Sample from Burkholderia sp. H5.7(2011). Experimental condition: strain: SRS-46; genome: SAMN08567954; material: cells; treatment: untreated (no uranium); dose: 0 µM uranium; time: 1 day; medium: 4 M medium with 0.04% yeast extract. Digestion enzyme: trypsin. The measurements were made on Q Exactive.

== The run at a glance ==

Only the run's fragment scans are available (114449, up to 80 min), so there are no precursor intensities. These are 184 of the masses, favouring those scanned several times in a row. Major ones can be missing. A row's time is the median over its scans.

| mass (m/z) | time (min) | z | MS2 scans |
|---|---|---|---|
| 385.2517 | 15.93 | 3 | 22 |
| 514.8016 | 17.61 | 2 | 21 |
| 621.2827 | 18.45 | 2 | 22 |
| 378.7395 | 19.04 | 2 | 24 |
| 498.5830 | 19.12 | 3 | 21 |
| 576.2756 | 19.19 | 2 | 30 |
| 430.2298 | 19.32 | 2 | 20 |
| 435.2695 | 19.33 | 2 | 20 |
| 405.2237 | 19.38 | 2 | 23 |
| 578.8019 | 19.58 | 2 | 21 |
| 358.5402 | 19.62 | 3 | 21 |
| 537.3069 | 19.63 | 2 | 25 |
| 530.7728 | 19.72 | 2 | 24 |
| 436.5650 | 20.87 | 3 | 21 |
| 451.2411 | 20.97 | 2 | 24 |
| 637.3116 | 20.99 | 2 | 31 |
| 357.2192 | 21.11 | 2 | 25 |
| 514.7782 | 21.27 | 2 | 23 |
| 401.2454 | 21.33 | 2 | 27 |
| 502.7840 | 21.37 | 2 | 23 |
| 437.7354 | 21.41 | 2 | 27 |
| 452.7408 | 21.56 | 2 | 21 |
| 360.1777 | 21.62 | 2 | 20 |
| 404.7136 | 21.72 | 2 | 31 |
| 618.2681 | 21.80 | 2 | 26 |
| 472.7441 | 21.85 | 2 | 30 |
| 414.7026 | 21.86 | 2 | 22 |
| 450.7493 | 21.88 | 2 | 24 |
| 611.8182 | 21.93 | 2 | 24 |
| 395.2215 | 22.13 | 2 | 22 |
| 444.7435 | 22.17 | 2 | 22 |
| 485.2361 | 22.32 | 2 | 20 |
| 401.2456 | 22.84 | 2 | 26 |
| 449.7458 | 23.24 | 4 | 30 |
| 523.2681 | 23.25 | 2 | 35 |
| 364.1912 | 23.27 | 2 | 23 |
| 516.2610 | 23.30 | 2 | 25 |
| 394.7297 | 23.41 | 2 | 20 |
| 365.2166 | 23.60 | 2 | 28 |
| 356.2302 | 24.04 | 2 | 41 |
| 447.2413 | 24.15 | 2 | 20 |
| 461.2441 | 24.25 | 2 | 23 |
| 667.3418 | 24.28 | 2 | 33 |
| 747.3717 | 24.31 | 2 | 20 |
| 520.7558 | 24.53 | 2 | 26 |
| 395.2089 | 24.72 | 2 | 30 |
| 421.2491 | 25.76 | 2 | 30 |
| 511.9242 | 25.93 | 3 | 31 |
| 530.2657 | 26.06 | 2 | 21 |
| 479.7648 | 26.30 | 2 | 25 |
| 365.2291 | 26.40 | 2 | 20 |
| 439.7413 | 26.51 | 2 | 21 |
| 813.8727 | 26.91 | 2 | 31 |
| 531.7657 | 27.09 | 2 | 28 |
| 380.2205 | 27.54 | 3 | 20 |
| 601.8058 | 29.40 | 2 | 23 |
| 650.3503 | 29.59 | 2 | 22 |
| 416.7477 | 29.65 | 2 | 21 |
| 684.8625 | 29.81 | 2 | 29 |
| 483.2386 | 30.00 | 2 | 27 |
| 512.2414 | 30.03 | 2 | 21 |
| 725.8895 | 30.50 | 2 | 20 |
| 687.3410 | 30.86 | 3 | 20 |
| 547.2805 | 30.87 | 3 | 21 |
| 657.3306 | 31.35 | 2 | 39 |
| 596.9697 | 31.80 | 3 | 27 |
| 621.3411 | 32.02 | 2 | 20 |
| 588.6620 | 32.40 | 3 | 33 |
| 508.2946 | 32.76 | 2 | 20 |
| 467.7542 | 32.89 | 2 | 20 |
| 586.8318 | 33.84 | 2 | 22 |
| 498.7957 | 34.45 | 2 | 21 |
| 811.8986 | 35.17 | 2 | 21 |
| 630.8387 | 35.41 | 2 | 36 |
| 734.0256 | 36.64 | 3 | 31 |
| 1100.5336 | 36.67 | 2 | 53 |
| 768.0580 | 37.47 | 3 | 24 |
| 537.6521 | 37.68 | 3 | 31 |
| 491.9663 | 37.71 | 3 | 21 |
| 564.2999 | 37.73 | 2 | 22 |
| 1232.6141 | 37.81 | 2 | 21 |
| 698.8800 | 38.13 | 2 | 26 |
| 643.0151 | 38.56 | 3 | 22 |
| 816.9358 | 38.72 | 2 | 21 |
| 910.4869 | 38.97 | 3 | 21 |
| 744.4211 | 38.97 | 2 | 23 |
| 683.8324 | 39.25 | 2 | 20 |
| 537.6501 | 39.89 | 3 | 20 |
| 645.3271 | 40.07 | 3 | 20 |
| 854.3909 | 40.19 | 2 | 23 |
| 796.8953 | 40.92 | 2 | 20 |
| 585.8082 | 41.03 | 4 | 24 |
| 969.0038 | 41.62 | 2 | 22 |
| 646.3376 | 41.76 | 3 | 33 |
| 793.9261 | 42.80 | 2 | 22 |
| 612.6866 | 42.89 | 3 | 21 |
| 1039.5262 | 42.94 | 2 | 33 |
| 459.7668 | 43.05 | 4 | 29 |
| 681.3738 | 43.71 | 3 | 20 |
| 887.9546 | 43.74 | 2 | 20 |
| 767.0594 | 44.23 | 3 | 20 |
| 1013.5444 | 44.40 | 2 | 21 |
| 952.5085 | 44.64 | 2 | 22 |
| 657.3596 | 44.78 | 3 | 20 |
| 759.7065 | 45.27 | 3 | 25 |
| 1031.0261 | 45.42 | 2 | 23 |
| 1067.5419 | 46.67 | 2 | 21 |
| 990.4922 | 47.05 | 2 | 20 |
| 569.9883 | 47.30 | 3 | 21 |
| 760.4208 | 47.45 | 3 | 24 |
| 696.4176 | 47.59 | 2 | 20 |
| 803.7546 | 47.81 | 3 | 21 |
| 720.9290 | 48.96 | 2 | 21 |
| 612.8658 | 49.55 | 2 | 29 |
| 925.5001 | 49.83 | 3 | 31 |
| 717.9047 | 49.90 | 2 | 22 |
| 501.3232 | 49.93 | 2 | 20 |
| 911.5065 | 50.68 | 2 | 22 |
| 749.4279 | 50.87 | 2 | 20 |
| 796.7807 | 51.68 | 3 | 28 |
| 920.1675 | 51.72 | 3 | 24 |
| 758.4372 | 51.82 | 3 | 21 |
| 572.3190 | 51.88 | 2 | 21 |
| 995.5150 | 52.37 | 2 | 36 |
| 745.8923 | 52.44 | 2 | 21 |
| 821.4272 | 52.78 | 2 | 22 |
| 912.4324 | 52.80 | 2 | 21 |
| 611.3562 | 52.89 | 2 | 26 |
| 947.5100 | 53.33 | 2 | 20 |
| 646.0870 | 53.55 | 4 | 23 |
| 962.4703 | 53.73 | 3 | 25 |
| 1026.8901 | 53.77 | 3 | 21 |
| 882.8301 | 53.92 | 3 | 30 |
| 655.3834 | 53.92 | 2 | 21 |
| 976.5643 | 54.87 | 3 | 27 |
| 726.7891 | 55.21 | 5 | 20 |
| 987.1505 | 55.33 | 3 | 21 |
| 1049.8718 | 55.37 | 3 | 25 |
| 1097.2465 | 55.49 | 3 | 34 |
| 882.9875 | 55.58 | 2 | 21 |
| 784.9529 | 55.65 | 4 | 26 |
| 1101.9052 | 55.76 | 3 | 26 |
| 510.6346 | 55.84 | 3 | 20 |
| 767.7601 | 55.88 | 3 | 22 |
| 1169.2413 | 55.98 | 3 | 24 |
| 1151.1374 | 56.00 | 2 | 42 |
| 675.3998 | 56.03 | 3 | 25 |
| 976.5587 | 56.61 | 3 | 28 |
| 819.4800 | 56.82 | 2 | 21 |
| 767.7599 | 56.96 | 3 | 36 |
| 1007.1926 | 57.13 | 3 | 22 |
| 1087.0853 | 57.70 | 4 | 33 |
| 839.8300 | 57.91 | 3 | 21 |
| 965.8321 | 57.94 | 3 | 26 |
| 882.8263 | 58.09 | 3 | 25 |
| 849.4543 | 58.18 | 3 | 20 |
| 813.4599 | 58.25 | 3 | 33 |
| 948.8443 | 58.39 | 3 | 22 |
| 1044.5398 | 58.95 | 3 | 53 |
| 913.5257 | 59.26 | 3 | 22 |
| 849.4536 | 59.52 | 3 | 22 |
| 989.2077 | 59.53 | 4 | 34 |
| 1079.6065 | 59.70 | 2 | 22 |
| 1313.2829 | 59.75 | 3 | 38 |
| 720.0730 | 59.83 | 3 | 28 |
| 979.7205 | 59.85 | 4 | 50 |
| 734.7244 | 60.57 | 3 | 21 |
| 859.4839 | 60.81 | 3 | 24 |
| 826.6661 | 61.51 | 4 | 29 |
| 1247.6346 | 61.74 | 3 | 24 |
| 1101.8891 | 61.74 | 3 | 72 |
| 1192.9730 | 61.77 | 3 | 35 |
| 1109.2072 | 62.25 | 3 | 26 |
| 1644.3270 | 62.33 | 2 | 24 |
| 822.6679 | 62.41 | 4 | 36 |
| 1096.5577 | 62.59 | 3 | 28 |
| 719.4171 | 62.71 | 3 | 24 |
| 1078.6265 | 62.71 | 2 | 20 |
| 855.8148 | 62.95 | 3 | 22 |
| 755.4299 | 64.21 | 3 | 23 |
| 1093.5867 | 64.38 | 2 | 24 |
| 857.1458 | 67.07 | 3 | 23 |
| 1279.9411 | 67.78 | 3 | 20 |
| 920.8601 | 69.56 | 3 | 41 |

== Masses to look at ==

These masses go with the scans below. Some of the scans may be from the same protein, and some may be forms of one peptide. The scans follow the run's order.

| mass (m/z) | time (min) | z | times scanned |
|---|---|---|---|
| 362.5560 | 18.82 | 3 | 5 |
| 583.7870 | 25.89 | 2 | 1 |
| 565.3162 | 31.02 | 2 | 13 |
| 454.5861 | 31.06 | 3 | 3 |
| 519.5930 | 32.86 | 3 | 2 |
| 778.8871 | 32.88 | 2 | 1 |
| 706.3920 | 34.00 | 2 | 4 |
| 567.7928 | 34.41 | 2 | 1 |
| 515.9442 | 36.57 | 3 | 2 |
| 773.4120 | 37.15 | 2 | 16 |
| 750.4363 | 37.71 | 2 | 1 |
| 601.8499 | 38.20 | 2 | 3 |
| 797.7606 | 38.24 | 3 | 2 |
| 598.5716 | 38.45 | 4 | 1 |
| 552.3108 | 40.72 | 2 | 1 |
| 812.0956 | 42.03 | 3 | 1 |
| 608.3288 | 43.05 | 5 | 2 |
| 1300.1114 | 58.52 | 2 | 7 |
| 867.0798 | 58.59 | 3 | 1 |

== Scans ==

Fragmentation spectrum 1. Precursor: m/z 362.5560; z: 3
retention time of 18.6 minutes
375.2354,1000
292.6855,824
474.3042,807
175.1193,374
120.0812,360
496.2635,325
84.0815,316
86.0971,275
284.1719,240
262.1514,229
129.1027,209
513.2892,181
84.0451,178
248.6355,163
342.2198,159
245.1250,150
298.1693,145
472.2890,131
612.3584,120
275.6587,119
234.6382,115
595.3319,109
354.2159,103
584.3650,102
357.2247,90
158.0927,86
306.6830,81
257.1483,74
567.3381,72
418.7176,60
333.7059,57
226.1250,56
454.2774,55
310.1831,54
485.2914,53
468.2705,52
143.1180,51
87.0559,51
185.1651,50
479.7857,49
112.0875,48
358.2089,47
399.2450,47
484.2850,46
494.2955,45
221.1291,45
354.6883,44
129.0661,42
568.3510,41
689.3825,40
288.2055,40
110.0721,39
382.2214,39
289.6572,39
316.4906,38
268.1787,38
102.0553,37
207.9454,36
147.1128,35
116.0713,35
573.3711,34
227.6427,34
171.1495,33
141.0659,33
Possible sequences:
1. KRNNVVLSR [0.99]
Protein: 30S ribosomal protein S1 (C5615_20705, A0A2S8IN63, Burkholderia cepacia)
Peak labels:
K-NH3 immonium 84.0815
L/I immonium 86.0971
N immonium 87.0559
R-NH3 immonium 112.0875
y1-NH3 158.0927
y1 175.1193
y2-NH3 245.1250
b4-NH3 2+ 248.6355
b4 2+ 257.1483
y2 262.1514
b2-NH3 268.1787
b5-NH3 2+ 298.1693
b5 2+ 306.6830
y3-H2O 357.2247
y3-NH3 358.2089
y3 375.2354
b3-NH3 382.2214
b3 399.2450
y4 474.3042
a4 485.2914
b4-NH3 496.2635
b4 513.2892
y5 573.3711
a5 584.3650
b5-NH3 595.3319
b5 612.3584

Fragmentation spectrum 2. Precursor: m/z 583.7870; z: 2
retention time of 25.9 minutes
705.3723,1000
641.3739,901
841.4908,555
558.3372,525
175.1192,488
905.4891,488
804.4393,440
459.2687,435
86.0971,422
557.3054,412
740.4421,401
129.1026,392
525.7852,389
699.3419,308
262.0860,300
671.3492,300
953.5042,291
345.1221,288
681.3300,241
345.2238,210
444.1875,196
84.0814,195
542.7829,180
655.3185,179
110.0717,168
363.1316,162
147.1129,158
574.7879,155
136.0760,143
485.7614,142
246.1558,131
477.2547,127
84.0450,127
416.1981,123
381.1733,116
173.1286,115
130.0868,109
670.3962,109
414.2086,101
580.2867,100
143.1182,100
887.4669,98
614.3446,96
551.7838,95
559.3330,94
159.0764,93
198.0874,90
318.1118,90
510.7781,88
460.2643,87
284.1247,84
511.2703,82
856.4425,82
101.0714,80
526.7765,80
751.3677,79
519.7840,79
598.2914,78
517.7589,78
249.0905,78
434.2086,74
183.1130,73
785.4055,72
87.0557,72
Possible sequences:
1. GGM[Oxidation]TVM[Oxidation]VNGIR [0.99]
Protein: 30S ribosomal protein S1 (C5615_20705, A0A2S8IN63, Burkholderia cepacia)
Peak labels:
L/I immonium 86.0971
a2 87.0557
y1 175.1192
b3-CH4SO 198.0874
b3 262.0860
b4-H2O 345.1221
y3 345.2238
b4 363.1316
b5-H2O 444.1875
y4 459.2687
y9-H2O 2+ 517.7589
y5 558.3372
parent-H2O 2+ 574.7879
y6-CH4SO 641.3739
y6 705.3723
y7-CH4SO 740.4421
y7 804.4393
y8-CH4SO 841.4908
y8 905.4891

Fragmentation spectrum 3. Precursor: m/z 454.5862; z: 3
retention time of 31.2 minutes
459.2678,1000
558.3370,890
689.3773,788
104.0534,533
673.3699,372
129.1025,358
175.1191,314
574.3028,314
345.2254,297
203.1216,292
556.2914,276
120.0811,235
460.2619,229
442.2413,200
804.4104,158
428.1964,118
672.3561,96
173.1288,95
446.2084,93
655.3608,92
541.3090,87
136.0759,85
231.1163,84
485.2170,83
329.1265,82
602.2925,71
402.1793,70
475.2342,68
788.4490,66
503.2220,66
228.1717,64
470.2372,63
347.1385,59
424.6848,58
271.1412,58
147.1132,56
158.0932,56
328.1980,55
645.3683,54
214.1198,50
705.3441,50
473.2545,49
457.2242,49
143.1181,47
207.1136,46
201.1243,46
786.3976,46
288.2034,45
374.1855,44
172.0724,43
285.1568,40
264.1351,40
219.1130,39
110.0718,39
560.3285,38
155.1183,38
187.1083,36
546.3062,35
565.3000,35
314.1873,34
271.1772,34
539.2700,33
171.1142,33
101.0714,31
Compared with scan 2, this peptide measures about 195.18 Da heavier. The peaks in common include that scan's y1, y3, y4 and y5.
Possible sequences:
1. VKGGMTVMVNGIR [0.95]
Protein: 30S ribosomal protein S1 (C5615_20705, A0A2S8IN63, Burkholderia cepacia)
Peak labels:
M immonium 104.0534
internal GI-CO 143.1181
y1-NH3 158.0932
internal GI 171.1142
internal NG 172.0724
internal TV-CO 173.1288
y1 175.1191
internal TV 201.1243
internal VM-CO 203.1216
internal VN 214.1198
b2 228.1717
internal VM 231.1163
internal VNG 271.1412
y2-NH3 271.1772
internal NGI 285.1568
y2 288.2034
y3-NH3 328.1980
y3 345.2254
internal GGMT 347.1385
internal KGGM 374.1855
internal MVNG 402.1793
y4-NH3 442.2413
y4 459.2678
b5 473.2545
y5-NH3 541.3090
a6 546.3062
b6-H2O 556.2914
y5 558.3370
b6 574.3028
b7-H2O 655.3608
y6-NH3 672.3561
b7 673.3699
y6 689.3773
b8-H2O 786.3976
y7 788.4490
b8 804.4104

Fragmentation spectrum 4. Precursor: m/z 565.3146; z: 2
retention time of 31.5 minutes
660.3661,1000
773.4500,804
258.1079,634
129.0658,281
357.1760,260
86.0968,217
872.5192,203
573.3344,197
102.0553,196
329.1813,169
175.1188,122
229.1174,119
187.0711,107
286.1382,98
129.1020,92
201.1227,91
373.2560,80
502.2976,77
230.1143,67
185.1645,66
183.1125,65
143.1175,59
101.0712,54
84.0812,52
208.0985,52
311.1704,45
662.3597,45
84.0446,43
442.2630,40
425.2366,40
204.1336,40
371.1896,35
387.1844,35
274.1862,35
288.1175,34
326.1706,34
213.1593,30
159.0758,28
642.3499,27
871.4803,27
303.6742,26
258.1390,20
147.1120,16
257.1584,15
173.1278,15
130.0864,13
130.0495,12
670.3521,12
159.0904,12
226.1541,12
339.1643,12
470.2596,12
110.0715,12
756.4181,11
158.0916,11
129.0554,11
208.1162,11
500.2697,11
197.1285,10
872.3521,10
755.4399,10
Possible sequences:
1. AGEVISAEVVR [0.99]
Protein: 30S ribosomal protein S1 (C5615_20705, A0A2S8IN63, Burkholderia cepacia)
Peak labels:
E-H2O immonium 84.0446
L/I immonium 86.0968
a2 101.0712
E immonium 102.0553
b2 129.0658
y1-NH3 158.0916
internal SA 159.0758
internal IS-CO 173.1278
y1 175.1188
internal IS-H2O 183.1125
internal VI-CO 185.1645
internal GE 187.0711
internal IS 201.1227
internal VI 213.1593
internal EV 229.1174
a3 230.1143
y2-NH3 257.1584
b3 258.1079
y2 274.1862
internal GEV 286.1382
internal SAE 288.1175
a4 329.1813
b4-H2O 339.1643
b4 357.1760
y3 373.2560
internal SAEV 387.1844
a5 442.2630
b5 470.2596
y4 502.2976
y5 573.3344
y6-H2O 642.3499
y6 660.3661
y7-H2O 755.4399
y7-NH3 756.4181
y7 773.4500
y8 872.5192

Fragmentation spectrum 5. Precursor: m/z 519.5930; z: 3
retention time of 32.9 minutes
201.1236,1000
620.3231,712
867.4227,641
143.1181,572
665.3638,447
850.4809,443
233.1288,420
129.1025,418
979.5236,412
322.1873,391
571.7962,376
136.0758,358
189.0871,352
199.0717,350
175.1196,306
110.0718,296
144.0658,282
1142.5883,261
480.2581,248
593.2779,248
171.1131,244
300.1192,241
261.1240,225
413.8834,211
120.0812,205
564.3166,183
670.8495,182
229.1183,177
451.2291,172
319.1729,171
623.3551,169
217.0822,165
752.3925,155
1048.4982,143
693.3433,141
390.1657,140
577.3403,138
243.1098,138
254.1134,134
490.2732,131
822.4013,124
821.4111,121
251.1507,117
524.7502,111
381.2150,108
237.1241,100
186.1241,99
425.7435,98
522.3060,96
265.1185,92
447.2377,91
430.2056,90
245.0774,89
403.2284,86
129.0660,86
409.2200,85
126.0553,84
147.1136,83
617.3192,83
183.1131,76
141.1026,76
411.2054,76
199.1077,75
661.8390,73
Possible sequences:
1. DTTPYEGKTLEFR [0.99]
Protein: 30S ribosomal protein S1 (C5615_20705, A0A2S8IN63, Burkholderia cepacia)
Peak labels:
F immonium 120.0812
Y immonium 136.0758
internal TP-CO 171.1131
y1 175.1196
internal GK 186.1241
a2 189.0871
b2-H2O 199.0717
internal TP 199.1077
b2 217.0822
internal PY-CO 233.1288
internal PY 261.1240
b3-H2O 300.1192
y2 322.1873
internal PYE 390.1657
y10 3+ 413.8834
y7 2+ 425.7435
y3 451.2291
y4 564.3166
y9 2+ 571.7962
y10 2+ 620.3231
y11-H2O 2+ 661.8390
y5 665.3638
y11 2+ 670.8495
y7 850.4809
y8 979.5236
y9 1142.5883

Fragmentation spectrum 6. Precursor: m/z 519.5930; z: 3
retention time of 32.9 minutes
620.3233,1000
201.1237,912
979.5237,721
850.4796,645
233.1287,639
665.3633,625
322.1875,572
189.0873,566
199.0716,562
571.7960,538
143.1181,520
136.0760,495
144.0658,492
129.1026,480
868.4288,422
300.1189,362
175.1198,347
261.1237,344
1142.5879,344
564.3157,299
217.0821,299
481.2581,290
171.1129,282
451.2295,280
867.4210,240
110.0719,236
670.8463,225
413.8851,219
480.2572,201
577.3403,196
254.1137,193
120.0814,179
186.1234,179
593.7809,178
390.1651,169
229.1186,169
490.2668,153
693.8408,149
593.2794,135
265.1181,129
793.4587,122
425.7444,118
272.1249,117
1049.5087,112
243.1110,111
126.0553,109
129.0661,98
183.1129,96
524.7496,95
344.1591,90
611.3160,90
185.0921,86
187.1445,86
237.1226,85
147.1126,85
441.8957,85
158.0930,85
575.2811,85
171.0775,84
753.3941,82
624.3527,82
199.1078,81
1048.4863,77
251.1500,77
The same precursor as scan 5 and at about the same time. Recurring here: scan 5's y7, y7 2+, y8, y9, y9 2+, y10 2+, y10 3+ and y11 2+.
Possible sequences:
1. DTTPYEGKTLEFR [0.99]
Protein: 30S ribosomal protein S1 (C5615_20705, A0A2S8IN63, Burkholderia cepacia)
Peak labels:
F immonium 120.0814
Y immonium 136.0760
y1-NH3 158.0930
internal TP-CO 171.1129
y1 175.1198
internal GK 186.1234
a2 189.0873
b2-H2O 199.0716
internal TP 199.1078
b2 217.0821
internal PY-CO 233.1287
internal PY 261.1237
b3-H2O 300.1189
y2 322.1875
internal PYE 390.1651
y10 3+ 413.8851
y7 2+ 425.7444
y3 451.2295
y8-H2O 2+ 481.2581
y8 2+ 490.2668
y4 564.3157
y9 2+ 571.7960
internal PYEGK 575.2811
y10-H2O 2+ 611.3160
y10 2+ 620.3233
y5 665.3633
y11 2+ 670.8463
y6 793.4587
y7 850.4796
y8 979.5237
y9 1142.5879

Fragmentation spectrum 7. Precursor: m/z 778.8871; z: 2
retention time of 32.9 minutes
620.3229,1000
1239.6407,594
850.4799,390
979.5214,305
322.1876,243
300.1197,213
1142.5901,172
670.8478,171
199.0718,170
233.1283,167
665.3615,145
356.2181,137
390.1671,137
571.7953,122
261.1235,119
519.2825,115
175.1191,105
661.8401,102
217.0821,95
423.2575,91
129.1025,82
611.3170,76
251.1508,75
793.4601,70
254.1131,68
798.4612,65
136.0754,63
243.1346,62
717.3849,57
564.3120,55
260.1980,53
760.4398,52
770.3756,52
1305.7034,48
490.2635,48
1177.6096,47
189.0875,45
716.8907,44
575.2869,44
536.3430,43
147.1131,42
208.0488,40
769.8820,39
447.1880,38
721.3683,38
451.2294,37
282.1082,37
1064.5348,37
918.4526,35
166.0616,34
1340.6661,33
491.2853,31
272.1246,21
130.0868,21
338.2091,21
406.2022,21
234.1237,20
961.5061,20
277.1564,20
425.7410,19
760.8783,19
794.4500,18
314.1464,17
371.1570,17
The same neutral mass as scan 5, at another charge and at about the same time. Recurring here: scan 5's y5, y7, y7 2+, y8, y9, y9 2+, y10 2+ and y11 2+.
Possible sequences:
1. DTTPYEGKTLEFR [0.99]
Protein: 30S ribosomal protein S1 (C5615_20705, A0A2S8IN63, Burkholderia cepacia)
Peak labels:
Y immonium 136.0754
y1 175.1191
a2 189.0875
b2-H2O 199.0718
b2 217.0821
internal PY-CO 233.1283
internal LE 243.1346
internal PY 261.1235
b3-H2O 300.1197
y2 322.1876
internal PYE 390.1671
y7 2+ 425.7410
internal PYEG 447.1880
y3 451.2294
y8 2+ 490.2635
y4 564.3120
y9 2+ 571.7953
internal PYEGK 575.2869
y10-H2O 2+ 611.3170
y10 2+ 620.3229
y11-H2O 2+ 661.8401
y5 665.3615
y11 2+ 670.8478
y12 2+ 721.3683
parent-H2O 2+ 769.8820
parent-NH3 2+ 770.3756
y6 793.4601
y7 850.4799
y8-H2O 961.5061
y8 979.5214
y9 1142.5901
y10 1239.6407

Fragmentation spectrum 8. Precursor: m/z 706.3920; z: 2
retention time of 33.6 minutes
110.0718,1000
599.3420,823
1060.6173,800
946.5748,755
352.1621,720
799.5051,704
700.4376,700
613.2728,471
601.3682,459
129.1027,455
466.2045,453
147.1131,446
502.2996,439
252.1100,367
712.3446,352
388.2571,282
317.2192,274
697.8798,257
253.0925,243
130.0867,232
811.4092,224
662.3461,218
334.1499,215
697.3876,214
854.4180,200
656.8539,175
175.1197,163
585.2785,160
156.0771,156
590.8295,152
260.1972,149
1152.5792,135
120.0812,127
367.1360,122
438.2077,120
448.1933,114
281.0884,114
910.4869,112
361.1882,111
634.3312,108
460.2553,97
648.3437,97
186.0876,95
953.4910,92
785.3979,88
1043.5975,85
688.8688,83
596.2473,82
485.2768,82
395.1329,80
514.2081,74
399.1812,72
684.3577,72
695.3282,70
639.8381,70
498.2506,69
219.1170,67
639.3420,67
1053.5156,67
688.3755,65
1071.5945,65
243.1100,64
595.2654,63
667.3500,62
Possible sequences:
1. VDHNFVVVNAGLK [0.99]
Protein: 30S ribosomal protein S1 (C5615_20705, A0A2S8IN63, Burkholderia cepacia)
Peak labels:
H immonium 110.0718
F immonium 120.0812
y1-H2O 129.1027
y1-NH3 130.0867
y1 147.1131
internal NA 186.0876
internal NAG 243.1100
internal HN 252.1100
internal DH 253.0925
y2 260.1972
y3 317.2192
b3-H2O 334.1499
b3 352.1621
internal NFV 361.1882
internal DHN 367.1360
y4 388.2571
internal HNF 399.1812
a4 438.2077
b4-H2O 448.1933
internal NFVV 460.2553
b4 466.2045
y5-NH3 485.2768
internal HNFV 498.2506
y5 502.2996
internal DHNF 514.2081
a5 585.2785
y11-NH3 2+ 590.8295
b5-H2O 595.2654
b5-NH3 596.2473
y11 2+ 599.3420
y6 601.3682
b5 613.2728
y12-NH3 2+ 648.3437
y12 2+ 656.8539
parent-H2O 2+ 697.3876
parent-NH3 2+ 697.8798
y7 700.4376
b6 712.3446
y8 799.5051
b7 811.4092
b8 910.4869
y9 946.5748
y10-NH3 1043.5975
y10 1060.6173
b11 1152.5792

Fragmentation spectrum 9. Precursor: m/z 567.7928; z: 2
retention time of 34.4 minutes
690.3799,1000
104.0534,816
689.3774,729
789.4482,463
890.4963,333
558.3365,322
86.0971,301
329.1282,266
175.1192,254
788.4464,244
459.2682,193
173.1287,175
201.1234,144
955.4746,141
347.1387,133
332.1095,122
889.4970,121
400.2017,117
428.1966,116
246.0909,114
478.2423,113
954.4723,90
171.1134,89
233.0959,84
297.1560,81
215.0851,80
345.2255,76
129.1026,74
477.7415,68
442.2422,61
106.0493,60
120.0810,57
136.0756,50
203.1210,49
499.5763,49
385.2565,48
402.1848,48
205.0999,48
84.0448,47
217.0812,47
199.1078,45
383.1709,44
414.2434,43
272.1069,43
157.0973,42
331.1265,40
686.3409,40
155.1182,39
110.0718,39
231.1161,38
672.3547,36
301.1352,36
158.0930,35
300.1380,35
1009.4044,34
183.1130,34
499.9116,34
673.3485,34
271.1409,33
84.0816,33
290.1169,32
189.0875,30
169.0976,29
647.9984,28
Relative to scan 2, this peptide measures about 31.99 Da lighter. The peaks in common include scan 2's y1, y3, y4 and y5.
Possible sequences:
1. GGMTVMVNGIR [0.99]
Protein: 30S ribosomal protein S1 (C5615_20705, A0A2S8IN63, Burkholderia cepacia)
Peak labels:
L/I immonium 86.0971
M immonium 104.0534
y1-NH3 158.0930
internal GI 171.1134
internal TV-CO 173.1287
y1 175.1192
internal TV-H2O 183.1130
internal TV 201.1234
internal VM-CO 203.1210
internal MT-CO 205.0999
internal MT-H2O 215.0851
internal VM 231.1161
internal MT 233.0959
b3 246.0909
internal VNG 271.1409
internal GMT-H2O 272.1069
internal GMT 290.1169
b4-H2O 329.1282
y3 345.2255
b4 347.1387
b5-H2O 428.1966
y4-NH3 442.2422
y4 459.2682
y5 558.3365
y6-NH3 672.3547
y6 689.3774
y7 788.4464
y8 889.4970

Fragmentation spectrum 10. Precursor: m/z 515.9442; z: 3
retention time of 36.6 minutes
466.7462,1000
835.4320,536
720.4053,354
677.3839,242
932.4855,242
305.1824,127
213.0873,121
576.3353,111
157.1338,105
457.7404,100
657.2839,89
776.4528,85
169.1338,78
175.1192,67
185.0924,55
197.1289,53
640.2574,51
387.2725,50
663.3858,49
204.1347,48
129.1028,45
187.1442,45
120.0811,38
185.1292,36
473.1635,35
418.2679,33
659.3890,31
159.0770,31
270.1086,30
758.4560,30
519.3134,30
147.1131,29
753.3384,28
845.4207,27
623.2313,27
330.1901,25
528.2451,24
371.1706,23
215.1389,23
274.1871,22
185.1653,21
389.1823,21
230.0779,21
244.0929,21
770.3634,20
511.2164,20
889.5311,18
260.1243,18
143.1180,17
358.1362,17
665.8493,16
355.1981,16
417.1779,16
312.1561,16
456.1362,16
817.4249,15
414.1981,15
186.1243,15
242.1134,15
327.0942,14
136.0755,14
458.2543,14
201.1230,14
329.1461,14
Possible sequences:
1. ALDNNELVTGTITGK [0.99]
Protein: 30S ribosomal protein S1 (C5615_20705, A0A2S8IN63, Burkholderia cepacia)
Peak labels:
y1-H2O 129.1028
y1 147.1131
a2 157.1338
b2 185.1292
y2-H2O 186.1243
y4-NH3 2+ 201.1230
y2 204.1347
internal TGT-H2O 242.1134
internal TGT 260.1243
y3 305.1824
y7-H2O 2+ 330.1901
internal NNE 358.1362
b4 414.1981
y4 418.2679
internal DNNE 473.1635
b5-NH3 511.2164
y5 519.3134
b5 528.2451
y6 576.3353
b6-NH3 640.2574
b6 657.2839
y7 677.3839
b7-NH3 753.3384
b7 770.3634
y8 776.4528
y9 889.5311
Looks chimeric with: VPDGFEIVR, 2+, precursor 516.28. Ions: y1 175.1192, b2 197.1289, y2 274.1871, b3 312.1561, y3 387.2725, y5 663.3858, y6 720.4053, y7 835.4320, y8 932.4855

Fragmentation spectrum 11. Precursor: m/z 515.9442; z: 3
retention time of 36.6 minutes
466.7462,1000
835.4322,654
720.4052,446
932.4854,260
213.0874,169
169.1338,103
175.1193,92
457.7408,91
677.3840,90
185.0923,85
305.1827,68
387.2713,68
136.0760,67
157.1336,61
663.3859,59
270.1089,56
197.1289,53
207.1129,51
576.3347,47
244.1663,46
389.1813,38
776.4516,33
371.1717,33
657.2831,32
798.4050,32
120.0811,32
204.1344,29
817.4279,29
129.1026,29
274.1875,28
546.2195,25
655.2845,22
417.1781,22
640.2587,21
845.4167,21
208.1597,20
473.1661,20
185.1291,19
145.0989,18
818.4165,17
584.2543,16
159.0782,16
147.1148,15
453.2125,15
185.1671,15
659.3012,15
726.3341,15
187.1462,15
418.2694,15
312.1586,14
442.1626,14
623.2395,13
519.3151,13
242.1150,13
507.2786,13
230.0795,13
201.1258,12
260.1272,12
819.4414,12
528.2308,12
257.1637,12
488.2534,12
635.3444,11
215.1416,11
Same precursor as scan 10 and at about the same time. Shared peaks include that scan's y1, y2, y3, y4, y5, y6, y7 and y8.
Possible sequences:
1. ALDNNELVTGTITGK [0.90]
Protein: 30S ribosomal protein S1 (C5615_20705, A0A2S8IN63, Burkholderia cepacia)
Peak labels:
y1-H2O 129.1026
y1 147.1148
a2 157.1336
b2 185.1291
y4-NH3 2+ 201.1258
y2 204.1344
y3 305.1827
y4 418.2694
y5 519.3151
y6 576.3347
b6-NH3 640.2587
b6 657.2831
y7 677.3840
y8 776.4516
Looks chimeric with: VPDGFEIVR, 2+, precursor 516.28. Ions: y1 175.1193, b2 197.1289, y2 274.1875, b3 312.1586, y3 387.2713, y5 663.3859, y6 720.4052, y7 835.4322, y8 932.4854

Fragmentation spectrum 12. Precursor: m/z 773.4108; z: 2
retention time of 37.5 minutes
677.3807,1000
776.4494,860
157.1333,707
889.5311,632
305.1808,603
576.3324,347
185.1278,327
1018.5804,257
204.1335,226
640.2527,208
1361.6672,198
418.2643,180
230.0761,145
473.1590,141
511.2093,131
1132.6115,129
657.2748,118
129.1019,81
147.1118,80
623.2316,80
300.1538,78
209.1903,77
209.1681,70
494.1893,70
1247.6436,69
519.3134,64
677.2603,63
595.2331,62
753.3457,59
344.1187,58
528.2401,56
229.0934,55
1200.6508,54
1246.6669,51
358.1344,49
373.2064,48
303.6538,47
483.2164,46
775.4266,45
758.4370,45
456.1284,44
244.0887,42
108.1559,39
Same neutral mass as scan 10, at another charge. Recurring here: that scan's y2, y3, y4, y5, y6, y7, y8 and y9.
Possible sequences:
1. ALDNNELVTGTITGK [0.99]
Protein: 30S ribosomal protein S1 (C5615_20705, A0A2S8IN63, Burkholderia cepacia)
Peak labels:
y1-H2O 129.1019
y1 147.1118
a2 157.1333
b2 185.1278
y2 204.1335
internal NN 229.0934
internal DN 230.0761
b3 300.1538
y3 305.1808
internal DNN 344.1187
internal NNE 358.1344
internal TGTI 373.2064
y4 418.2643
internal DNNE 473.1590
b5-NH3 511.2093
y5 519.3134
b5 528.2401
y6 576.3324
b6-NH3 640.2527
b6 657.2748
y7 677.3807
b7-NH3 753.3457
y8-H2O 758.4370
y8 776.4494
y9 889.5311
y10 1018.5804
y11 1132.6115
y12 1246.6669

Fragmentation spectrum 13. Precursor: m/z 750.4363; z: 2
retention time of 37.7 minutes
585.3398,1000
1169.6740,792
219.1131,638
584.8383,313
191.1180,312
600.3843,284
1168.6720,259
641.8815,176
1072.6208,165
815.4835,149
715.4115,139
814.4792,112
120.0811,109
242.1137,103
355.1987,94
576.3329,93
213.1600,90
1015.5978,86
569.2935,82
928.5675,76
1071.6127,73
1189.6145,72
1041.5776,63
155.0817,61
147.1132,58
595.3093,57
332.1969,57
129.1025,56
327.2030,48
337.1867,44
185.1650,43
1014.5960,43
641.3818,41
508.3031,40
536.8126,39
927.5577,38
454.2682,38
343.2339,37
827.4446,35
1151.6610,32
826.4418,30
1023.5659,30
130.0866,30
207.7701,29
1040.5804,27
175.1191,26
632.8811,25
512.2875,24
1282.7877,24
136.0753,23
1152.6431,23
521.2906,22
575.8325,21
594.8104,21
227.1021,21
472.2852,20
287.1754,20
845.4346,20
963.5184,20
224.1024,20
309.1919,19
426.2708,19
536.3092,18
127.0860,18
Possible sequences:
1. AFLPGSLVDTRPVK [0.99]
Protein: 30S ribosomal protein S1 (C5615_20705, A0A2S8IN63, Burkholderia cepacia)
Peak labels:
F immonium 120.0811
internal PG-CO 127.0860
y1-H2O 129.1025
y1-NH3 130.0866
y1 147.1132
internal PG 155.0817
internal LV-CO 185.1650
a2 191.1180
internal LV 213.1600
b2 219.1131
internal PGS-H2O 224.1024
internal PGS 242.1137
b3 332.1969
y3 343.2339
internal LPGS 355.1987
internal PGSLV 454.2682
y10 2+ 536.3092
internal PGSLVD 569.2935
y11-H2O 2+ 575.8325
y11 2+ 584.8383
y5 600.3843
y12 2+ 641.3818
y6 715.4115
y7 814.4792
y8 927.5577
y9 1014.5960
y10 1071.6127
y11 1168.6720

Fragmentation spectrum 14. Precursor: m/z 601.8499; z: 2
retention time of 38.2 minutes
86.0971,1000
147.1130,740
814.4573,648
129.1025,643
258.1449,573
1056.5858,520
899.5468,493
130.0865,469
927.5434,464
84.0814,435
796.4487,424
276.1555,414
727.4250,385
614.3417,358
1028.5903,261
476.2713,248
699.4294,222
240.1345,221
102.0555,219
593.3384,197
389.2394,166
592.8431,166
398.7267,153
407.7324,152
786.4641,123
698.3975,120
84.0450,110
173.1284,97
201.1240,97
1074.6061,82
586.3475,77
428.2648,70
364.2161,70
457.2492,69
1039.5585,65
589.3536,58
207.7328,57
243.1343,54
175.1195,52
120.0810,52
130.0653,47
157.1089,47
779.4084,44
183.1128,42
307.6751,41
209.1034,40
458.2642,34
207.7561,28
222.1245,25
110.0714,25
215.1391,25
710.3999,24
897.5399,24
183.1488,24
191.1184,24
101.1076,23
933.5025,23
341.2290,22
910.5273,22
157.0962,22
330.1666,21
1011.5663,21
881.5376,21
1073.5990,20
Possible sequences:
1. RLASWLSLEK [0.99]
Protein: 30S ribosomal protein S1 (C5615_20705, A0A2S8IN63, Burkholderia cepacia)
Peak labels:
E-H2O immonium 84.0450
K-NH3 immonium 84.0814
L/I immonium 86.0971
K immonium 101.1076
E immonium 102.0555
y1-H2O 129.1025
y1-NH3 130.0865
y1 147.1130
internal LS-CO 173.1284
internal LS-H2O 183.1128
internal LS 201.1240
internal LE-CO 215.1391
internal LE 243.1343
y2-H2O 258.1449
y2 276.1555
b5 2+ 307.6751
internal SLE 330.1666
b3 341.2290
b6 2+ 364.2161
y3 389.2394
b7-H2O 2+ 398.7267
b7 2+ 407.7324
b4 428.2648
y4-H2O 458.2642
y4 476.2713
a5 586.3475
y5 589.3536
parent-H2O 2+ 592.8431
parent-NH3 2+ 593.3384
b5 614.3417
a6 699.4294
b6-NH3 710.3999
b6 727.4250
a7 786.4641
b7-H2O 796.4487
b7 814.4573
a8 899.5468
b8 927.5434
y8 933.5025
a9 1028.5903
b9-NH3 1039.5585
b9 1056.5858

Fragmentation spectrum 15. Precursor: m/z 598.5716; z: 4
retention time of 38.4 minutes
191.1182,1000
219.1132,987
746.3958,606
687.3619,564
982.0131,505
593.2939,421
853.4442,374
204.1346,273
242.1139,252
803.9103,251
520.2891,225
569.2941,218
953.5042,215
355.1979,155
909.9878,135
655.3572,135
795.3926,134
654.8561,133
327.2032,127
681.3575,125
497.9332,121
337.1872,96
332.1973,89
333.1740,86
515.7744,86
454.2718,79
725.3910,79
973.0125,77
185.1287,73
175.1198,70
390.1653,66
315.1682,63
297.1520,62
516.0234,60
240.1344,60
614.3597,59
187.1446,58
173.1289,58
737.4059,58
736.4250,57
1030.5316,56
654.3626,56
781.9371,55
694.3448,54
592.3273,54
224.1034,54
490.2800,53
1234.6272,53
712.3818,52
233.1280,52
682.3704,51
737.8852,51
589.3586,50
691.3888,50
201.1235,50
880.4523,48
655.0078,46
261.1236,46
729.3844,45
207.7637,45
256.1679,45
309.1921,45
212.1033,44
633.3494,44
Against scan 13, this peptide measures about 891.40 Da heavier. Shared peaks include scan 13's b2 and b3. Moved by the same mass, divided by the ion's charge: scan 13's y3 to 1234.6272 (y11 here), y10 2+ to 982.0131 (y18 2+ here), y11 2+ to 1030.5316 (y19 2+ here).
Possible sequences:
1. AFLPGSLVDTRPVKDTTPYEGK [0.99]
Protein: 30S ribosomal protein S1 (C5615_20705, A0A2S8IN63, Burkholderia cepacia)
Peak labels:
internal SL-CO 173.1289
a2 191.1182
internal SL 201.1235
y2 204.1346
b2 219.1132
internal PGS-H2O 224.1034
internal PY-CO 233.1280
internal PGS 242.1139
internal PY 261.1236
y5 2+ 297.1520
y3-H2O 315.1682
b3 332.1973
y3 333.1740
internal LPGS 355.1979
internal PYE 390.1653
y13 3+ 497.9332
y19 4+ 515.7744
y19 4+ M+1 516.0234
y10 2+ 569.2941
y5 593.2939
y18 3+ 655.0078
y19 3+ 687.3619
y6 694.3448
y13-NH3 2+ 737.8852
y13 2+ 746.3958
y7 795.3926
y14 2+ 803.9103
y15 2+ 853.4442
y16 2+ 909.9878
y17 2+ 953.5042
y18-H2O 2+ 973.0125
y18 2+ 982.0131
y19 2+ 1030.5316
y11 1234.6272

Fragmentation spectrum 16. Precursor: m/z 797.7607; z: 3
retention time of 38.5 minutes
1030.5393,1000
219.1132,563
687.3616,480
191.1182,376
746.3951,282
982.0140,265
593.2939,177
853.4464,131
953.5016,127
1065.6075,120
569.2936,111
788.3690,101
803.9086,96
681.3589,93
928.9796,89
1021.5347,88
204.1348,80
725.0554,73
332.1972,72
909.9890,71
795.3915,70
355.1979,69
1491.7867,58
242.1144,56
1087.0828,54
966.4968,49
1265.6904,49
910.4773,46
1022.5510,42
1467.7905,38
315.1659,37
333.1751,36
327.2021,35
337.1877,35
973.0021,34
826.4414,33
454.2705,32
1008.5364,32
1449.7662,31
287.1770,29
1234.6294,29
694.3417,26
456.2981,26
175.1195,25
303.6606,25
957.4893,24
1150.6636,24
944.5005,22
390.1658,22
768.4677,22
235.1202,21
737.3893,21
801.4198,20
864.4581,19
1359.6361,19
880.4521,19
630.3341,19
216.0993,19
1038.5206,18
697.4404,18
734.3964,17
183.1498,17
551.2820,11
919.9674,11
The same neutral mass as scan 15, in a different charge state and at about the same time. The peaks in common include that scan's y11, y13 2+, y14 2+, y15 2+, y16 2+, y17 2+, y18 2+ and y19 2+.
Possible sequences:
1. AFLPGSLVDTRPVKDTTPYEGK [0.99]
Protein: 30S ribosomal protein S1 (C5615_20705, A0A2S8IN63, Burkholderia cepacia)
Peak labels:
a2 191.1182
y2 204.1348
b2 219.1132
internal PGS 242.1144
y3-H2O 315.1659
b3 332.1972
y3 333.1751
internal LPGS 355.1979
internal PYE 390.1658
internal PGSLV 454.2705
y10 2+ 569.2936
y5 593.2939
y12-NH3 2+ 687.3616
y6 694.3417
y20 3+ 725.0554
y13-H2O 2+ 737.3893
y13 2+ 746.3951
y7 795.3915
y14 2+ 803.9086
y15 2+ 853.4464
y16 2+ 909.9890
y17-H2O 2+ 944.5005
y17 2+ 953.5016
y18-H2O 2+ 973.0021
y18 2+ 982.0140
b19-NH3 2+ 1021.5347
y19 2+ 1030.5393
y9 1038.5206
y20 2+ 1087.0828
y11 1234.6294
y13 1491.7867

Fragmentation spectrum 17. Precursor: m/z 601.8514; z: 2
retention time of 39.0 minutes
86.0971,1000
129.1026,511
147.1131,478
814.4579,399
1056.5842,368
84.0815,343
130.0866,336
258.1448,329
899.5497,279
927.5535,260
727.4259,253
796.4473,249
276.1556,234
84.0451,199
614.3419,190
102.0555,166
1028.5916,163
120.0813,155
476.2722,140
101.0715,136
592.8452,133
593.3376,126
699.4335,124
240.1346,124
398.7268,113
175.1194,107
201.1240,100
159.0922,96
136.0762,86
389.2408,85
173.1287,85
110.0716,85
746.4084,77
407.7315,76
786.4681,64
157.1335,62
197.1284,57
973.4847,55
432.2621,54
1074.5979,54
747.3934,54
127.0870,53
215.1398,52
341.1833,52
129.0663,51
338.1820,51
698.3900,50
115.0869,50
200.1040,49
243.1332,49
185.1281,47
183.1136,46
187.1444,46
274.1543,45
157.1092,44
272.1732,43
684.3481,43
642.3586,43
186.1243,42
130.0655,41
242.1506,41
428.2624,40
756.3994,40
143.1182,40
The same precursor as scan 14. Shared peaks include that scan's b6, b7, b7 2+, b9, y1, y2, y3 and y4.
Possible sequences:
1. RLASWLSLEK [0.99]
Protein: 30S ribosomal protein S1 (C5615_20705, A0A2S8IN63, Burkholderia cepacia)
Peak labels:
E-H2O immonium 84.0451
K-NH3 immonium 84.0815
L/I immonium 86.0971
E immonium 102.0555
y1-H2O 129.1026
y1-NH3 130.0866
y1 147.1131
internal LA-CO 157.1335
W immonium 159.0922
internal LS-CO 173.1287
internal LS-H2O 183.1136
internal LA 185.1281
internal LS 201.1240
internal LE-CO 215.1398
internal LE 243.1332
y2-H2O 258.1448
y2 276.1556
y3 389.2408
b7-H2O 2+ 398.7268
b7 2+ 407.7315
b4 428.2624
y4 476.2722
parent-H2O 2+ 592.8452
parent-NH3 2+ 593.3376
b5 614.3419
a6 699.4335
b6 727.4259
a7 786.4681
b7-H2O 796.4473
b7 814.4579
a9 1028.5916
b9 1056.5842

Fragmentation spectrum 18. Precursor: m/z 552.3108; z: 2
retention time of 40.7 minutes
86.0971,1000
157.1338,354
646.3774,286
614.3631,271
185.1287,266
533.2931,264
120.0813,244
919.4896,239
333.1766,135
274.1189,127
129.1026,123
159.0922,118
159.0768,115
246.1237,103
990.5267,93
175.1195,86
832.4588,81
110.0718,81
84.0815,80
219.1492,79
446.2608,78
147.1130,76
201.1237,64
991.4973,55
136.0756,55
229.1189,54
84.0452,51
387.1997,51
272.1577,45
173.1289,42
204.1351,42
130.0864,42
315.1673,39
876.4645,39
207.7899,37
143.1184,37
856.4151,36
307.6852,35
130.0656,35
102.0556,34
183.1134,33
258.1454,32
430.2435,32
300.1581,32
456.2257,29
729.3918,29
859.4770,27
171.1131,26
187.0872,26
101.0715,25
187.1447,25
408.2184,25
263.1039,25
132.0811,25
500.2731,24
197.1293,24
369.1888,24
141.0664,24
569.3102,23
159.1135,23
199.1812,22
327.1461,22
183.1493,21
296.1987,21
Possible sequences:
1. LASWLSLE[Carbamidomethyl]K [0.75]
Protein: 30S ribosomal protein S1 (C5615_20705, A0A2S8IN63, Burkholderia cepacia), if the peptide is right
Peak labels:
K-NH3 immonium 84.0815
L/I immonium 86.0971
y1-H2O 129.1026
y1-NH3 130.0864
internal AS-H2O 141.0664
y1 147.1130
a2 157.1338
internal AS 159.0768
W immonium 159.0922
internal LS-CO 173.1289
internal LS-H2O 183.1134
b2 185.1287
internal LS 201.1237
internal SW-CO 246.1237
y4-H2O 2+ 258.1454
b3 272.1577
internal SW 274.1189
internal LE[Carbamidomethyl] 300.1581
y2-H2O 315.1673
y2 333.1766
y6-NH3 2+ 408.2184
y3 446.2608
internal LSLE[Carbamidomethyl] 500.2731
y4 533.2931
y5 646.3774
y6 832.4588
y7 919.4896
y8 990.5267

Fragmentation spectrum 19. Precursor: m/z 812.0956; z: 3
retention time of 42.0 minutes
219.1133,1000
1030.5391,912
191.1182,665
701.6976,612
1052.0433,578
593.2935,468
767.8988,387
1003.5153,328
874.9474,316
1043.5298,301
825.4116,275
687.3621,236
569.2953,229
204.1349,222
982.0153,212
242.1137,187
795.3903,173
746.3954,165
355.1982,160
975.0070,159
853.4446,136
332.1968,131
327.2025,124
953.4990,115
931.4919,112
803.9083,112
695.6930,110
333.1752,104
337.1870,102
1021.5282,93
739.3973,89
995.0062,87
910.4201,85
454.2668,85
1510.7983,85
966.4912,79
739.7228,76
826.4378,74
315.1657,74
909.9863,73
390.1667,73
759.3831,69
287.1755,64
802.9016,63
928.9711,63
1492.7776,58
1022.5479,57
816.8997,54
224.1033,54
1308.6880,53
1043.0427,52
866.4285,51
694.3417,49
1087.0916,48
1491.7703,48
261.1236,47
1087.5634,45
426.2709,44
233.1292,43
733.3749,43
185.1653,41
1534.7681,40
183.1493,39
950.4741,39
Possible sequences: no confident match

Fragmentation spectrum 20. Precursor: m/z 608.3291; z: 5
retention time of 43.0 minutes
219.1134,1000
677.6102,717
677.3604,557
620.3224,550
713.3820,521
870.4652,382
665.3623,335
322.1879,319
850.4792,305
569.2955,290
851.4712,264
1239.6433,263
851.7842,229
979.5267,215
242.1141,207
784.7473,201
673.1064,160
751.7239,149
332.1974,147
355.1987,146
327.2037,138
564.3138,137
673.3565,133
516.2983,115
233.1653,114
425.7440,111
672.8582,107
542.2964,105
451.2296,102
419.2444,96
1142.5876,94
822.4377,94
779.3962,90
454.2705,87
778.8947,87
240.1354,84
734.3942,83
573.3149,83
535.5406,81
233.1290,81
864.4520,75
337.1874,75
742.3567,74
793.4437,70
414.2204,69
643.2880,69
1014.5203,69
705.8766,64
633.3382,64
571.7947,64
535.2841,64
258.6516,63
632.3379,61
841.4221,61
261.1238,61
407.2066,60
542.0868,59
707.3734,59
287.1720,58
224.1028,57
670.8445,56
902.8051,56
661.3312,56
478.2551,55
Relative to scan 16, this peptide measures about 646.35 Da heavier. Shared peaks include scan 16's b2 and b3. Shifted by that mass: that scan's y2 to 850.4792 (y7 here), y3 to 979.5267 (y8 here), y5 to 1239.6433 (y10 here).
Possible sequences:
1. AFLPGSLVDTRPVKDTTPYEGKTLEFR [0.99]
Protein: 30S ribosomal protein S1 (C5615_20705, A0A2S8IN63, Burkholderia cepacia)
Peak labels:
b2 219.1134
internal PGS-H2O 224.1028
internal PY-CO 233.1290
internal PGS 242.1141
internal PY 261.1238
internal GKT 287.1720
y2 322.1879
b3 332.1974
internal LPGS 355.1987
y7 2+ 425.7440
y3 451.2296
y24 5+ 542.0868
y4 564.3138
internal PGSLVD 569.2955
y9 2+ 571.7947
y10 2+ 620.3224
y5 665.3623
y11 2+ 670.8445
y18 3+ 713.3820
y19 3+ 751.7239
y13 2+ 778.8947
y13 2+ M+1 779.3962
y20 3+ 784.7473
y21 3+ 822.4377
y7 850.4792
y23 3+ 870.4652
y24 3+ 902.8051
y8 979.5267
y9 1142.5876
y10 1239.6433

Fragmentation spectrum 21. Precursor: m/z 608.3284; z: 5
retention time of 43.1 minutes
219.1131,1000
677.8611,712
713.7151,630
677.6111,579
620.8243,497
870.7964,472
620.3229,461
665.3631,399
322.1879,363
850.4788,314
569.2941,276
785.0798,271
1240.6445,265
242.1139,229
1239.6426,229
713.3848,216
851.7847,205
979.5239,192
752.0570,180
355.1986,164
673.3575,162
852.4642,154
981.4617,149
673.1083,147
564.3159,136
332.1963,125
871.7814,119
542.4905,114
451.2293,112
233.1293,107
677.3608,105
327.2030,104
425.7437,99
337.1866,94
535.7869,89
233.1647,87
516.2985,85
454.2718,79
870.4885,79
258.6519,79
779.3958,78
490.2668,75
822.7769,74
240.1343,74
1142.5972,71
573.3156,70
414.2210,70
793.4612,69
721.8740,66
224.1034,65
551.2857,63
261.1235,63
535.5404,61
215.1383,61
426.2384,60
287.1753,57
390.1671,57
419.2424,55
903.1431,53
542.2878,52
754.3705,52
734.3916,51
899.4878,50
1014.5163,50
Same precursor as scan 20 and at about the same time. Shared peaks include that scan's y5, y7, y7 2+, y8, y9, y10, y10 2+ and y18 3+.
Possible sequences:
1. AFLPGSLVDTRPVKDTTPYEGKTLEFR [0.90]
Protein: 30S ribosomal protein S1 (C5615_20705, A0A2S8IN63, Burkholderia cepacia)
Peak labels:
b2 219.1131
internal PGS-H2O 224.1034
internal PGS 242.1139
y2 322.1879
b3 332.1963
internal LPGS 355.1986
internal PYE 390.1671
y7 2+ 425.7437
y3 451.2293
y8 2+ 490.2668
y4 564.3159
internal PGSLVD 569.2941
y10 2+ 620.3229
y10 2+ M+1 620.8243
y5 665.3631
y18 3+ 713.3848
y6 793.4612
y7 850.4788
y8 979.5239
y9 1142.5972
y10 1239.6426
y10 M+1 1240.6445

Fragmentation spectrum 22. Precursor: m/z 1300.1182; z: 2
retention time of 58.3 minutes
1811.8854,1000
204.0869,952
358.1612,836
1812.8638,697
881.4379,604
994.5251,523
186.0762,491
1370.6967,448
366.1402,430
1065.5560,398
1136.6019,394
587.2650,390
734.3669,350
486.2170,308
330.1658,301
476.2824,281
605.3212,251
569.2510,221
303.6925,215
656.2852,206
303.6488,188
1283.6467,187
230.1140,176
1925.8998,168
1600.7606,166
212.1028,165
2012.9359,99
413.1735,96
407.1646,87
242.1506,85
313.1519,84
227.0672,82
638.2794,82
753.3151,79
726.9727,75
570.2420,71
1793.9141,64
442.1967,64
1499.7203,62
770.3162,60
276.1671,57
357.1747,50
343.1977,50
Possible sequences:
1. [Acetyl]-SDLQTSNPNTESFAALFEESLTR [0.99]
Protein: a variant or close relative of 30S ribosomal protein S1 (C5615_20705, A0A2S8IN63, Burkholderia cepacia)
Peak labels:
internal NP 212.1028
b2-H2O 227.0672
internal QT 230.1140
internal LQ 242.1506
y2 276.1671
internal PNT 313.1519
a3 330.1658
internal LQT 343.1977
internal DLQ 357.1747
b3 358.1612
y4 476.2824
b4 486.2170
b5-H2O 569.2510
b5-NH3 570.2420
b5 587.2650
y5 605.3212
b6-H2O 656.2852
y6 734.3669
b7-H2O 770.3162
y7 881.4379
y8 994.5251
y9 1065.5560
y10 1136.6019
y11 1283.6467
y12 1370.6967
y13 1499.7203
y14 1600.7606
y16 1811.8854
y17 1925.8998
y18 2012.9359

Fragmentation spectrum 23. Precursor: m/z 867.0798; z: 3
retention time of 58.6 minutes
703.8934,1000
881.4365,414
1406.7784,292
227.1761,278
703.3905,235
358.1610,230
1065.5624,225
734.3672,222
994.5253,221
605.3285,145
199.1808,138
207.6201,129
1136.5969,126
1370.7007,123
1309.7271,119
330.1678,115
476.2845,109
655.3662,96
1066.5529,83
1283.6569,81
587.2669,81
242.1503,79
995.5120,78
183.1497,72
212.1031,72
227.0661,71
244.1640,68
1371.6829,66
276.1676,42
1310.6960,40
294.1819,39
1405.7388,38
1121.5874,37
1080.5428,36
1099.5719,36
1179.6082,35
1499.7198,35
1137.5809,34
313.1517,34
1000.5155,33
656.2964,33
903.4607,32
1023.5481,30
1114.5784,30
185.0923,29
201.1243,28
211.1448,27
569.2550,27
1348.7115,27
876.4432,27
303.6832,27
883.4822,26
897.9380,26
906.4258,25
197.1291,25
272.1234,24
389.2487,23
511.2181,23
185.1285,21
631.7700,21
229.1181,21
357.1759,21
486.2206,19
Same neutral mass as scan 22, in a different charge state and at about the same time. Recurring here: scan 22's y6, y7, y8, y9, y10, y11, y12 and y13.
Possible sequences:
1. [Acetyl]-SDLQTSNPNTESFAALFEESLTR [0.99]
Protein: a variant or close relative of 30S ribosomal protein S1 (C5615_20705, A0A2S8IN63, Burkholderia cepacia)
Peak labels:
b2-H2O 227.0661
y2 276.1676
internal PNT 313.1517
a3 330.1678
internal DLQ 357.1759
b3 358.1610
y3 389.2487
y4 476.2845
b4 486.2206
b5-H2O 569.2550
b5 587.2669
y5 605.3285
b6-H2O 656.2964
y6 734.3672
y7 881.4365
y16-NH3 2+ 897.9380
y8 994.5253
y9 1065.5624
y10 1136.5969
y11 1283.6569
y12 1370.7007
y13 1499.7198

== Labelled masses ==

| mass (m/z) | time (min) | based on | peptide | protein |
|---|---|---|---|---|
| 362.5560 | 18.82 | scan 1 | KRNNVVLSR | 30S ribosomal protein S1 (A0A2S8IN63) |
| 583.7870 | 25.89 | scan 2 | GGM[Oxidation]TVM[Oxidation]VNGIR | 30S ribosomal protein S1 (A0A2S8IN63) |
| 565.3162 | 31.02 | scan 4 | AGEVISAEVVR | 30S ribosomal protein S1 (A0A2S8IN63) |
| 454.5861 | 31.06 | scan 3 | VKGGMTVMVNGIR | 30S ribosomal protein S1 (A0A2S8IN63) |
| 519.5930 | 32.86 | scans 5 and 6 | DTTPYEGKTLEFR | 30S ribosomal protein S1 (A0A2S8IN63) |
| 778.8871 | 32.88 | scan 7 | DTTPYEGKTLEFR | 30S ribosomal protein S1 (A0A2S8IN63) |
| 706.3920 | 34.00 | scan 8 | VDHNFVVVNAGLK | 30S ribosomal protein S1 (A0A2S8IN63) |
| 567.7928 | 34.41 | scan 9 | GGMTVMVNGIR | 30S ribosomal protein S1 (A0A2S8IN63) |
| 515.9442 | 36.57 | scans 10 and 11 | ALDNNELVTGTITGK | 30S ribosomal protein S1 (A0A2S8IN63) |
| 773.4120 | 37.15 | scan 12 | ALDNNELVTGTITGK | 30S ribosomal protein S1 (A0A2S8IN63) |
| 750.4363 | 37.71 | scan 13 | AFLPGSLVDTRPVK | 30S ribosomal protein S1 (A0A2S8IN63) |
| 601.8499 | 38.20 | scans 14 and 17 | RLASWLSLEK | 30S ribosomal protein S1 (A0A2S8IN63) |
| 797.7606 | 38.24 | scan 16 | AFLPGSLVDTRPVKDTTPYEGK | 30S ribosomal protein S1 (A0A2S8IN63) |
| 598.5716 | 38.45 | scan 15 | AFLPGSLVDTRPVKDTTPYEGK | 30S ribosomal protein S1 (A0A2S8IN63) |
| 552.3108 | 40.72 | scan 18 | LASWLSLE[Carbamidomethyl]K (uncertain) | 30S ribosomal protein S1 (A0A2S8IN63), if the peptide is right |
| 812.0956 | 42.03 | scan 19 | not assigned | - |
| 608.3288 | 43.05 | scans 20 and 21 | AFLPGSLVDTRPVKDTTPYEGKTLEFR | 30S ribosomal protein S1 (A0A2S8IN63) |
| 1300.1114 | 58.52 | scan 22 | [Acetyl]-SDLQTSNPNTESFAALFEESLTR | a variant or close relative of 30S ribosomal protein S1 (A0A2S8IN63) |
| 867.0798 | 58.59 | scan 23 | [Acetyl]-SDLQTSNPNTESFAALFEESLTR | a variant or close relative of 30S ribosomal protein S1 (A0A2S8IN63) |

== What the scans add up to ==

- Scans 1, 2, 3, 4, 5, 6, 7, 8, 9, 10, 11, 12, 13, 14, 15, 16, 17, 20, 21, 22 and 23: 12 peptides of 30S ribosomal protein S1 (C5615_20705, A0A2S8IN63, Burkholderia cepacia) or of its close relatives. Scan 18 may belong here too.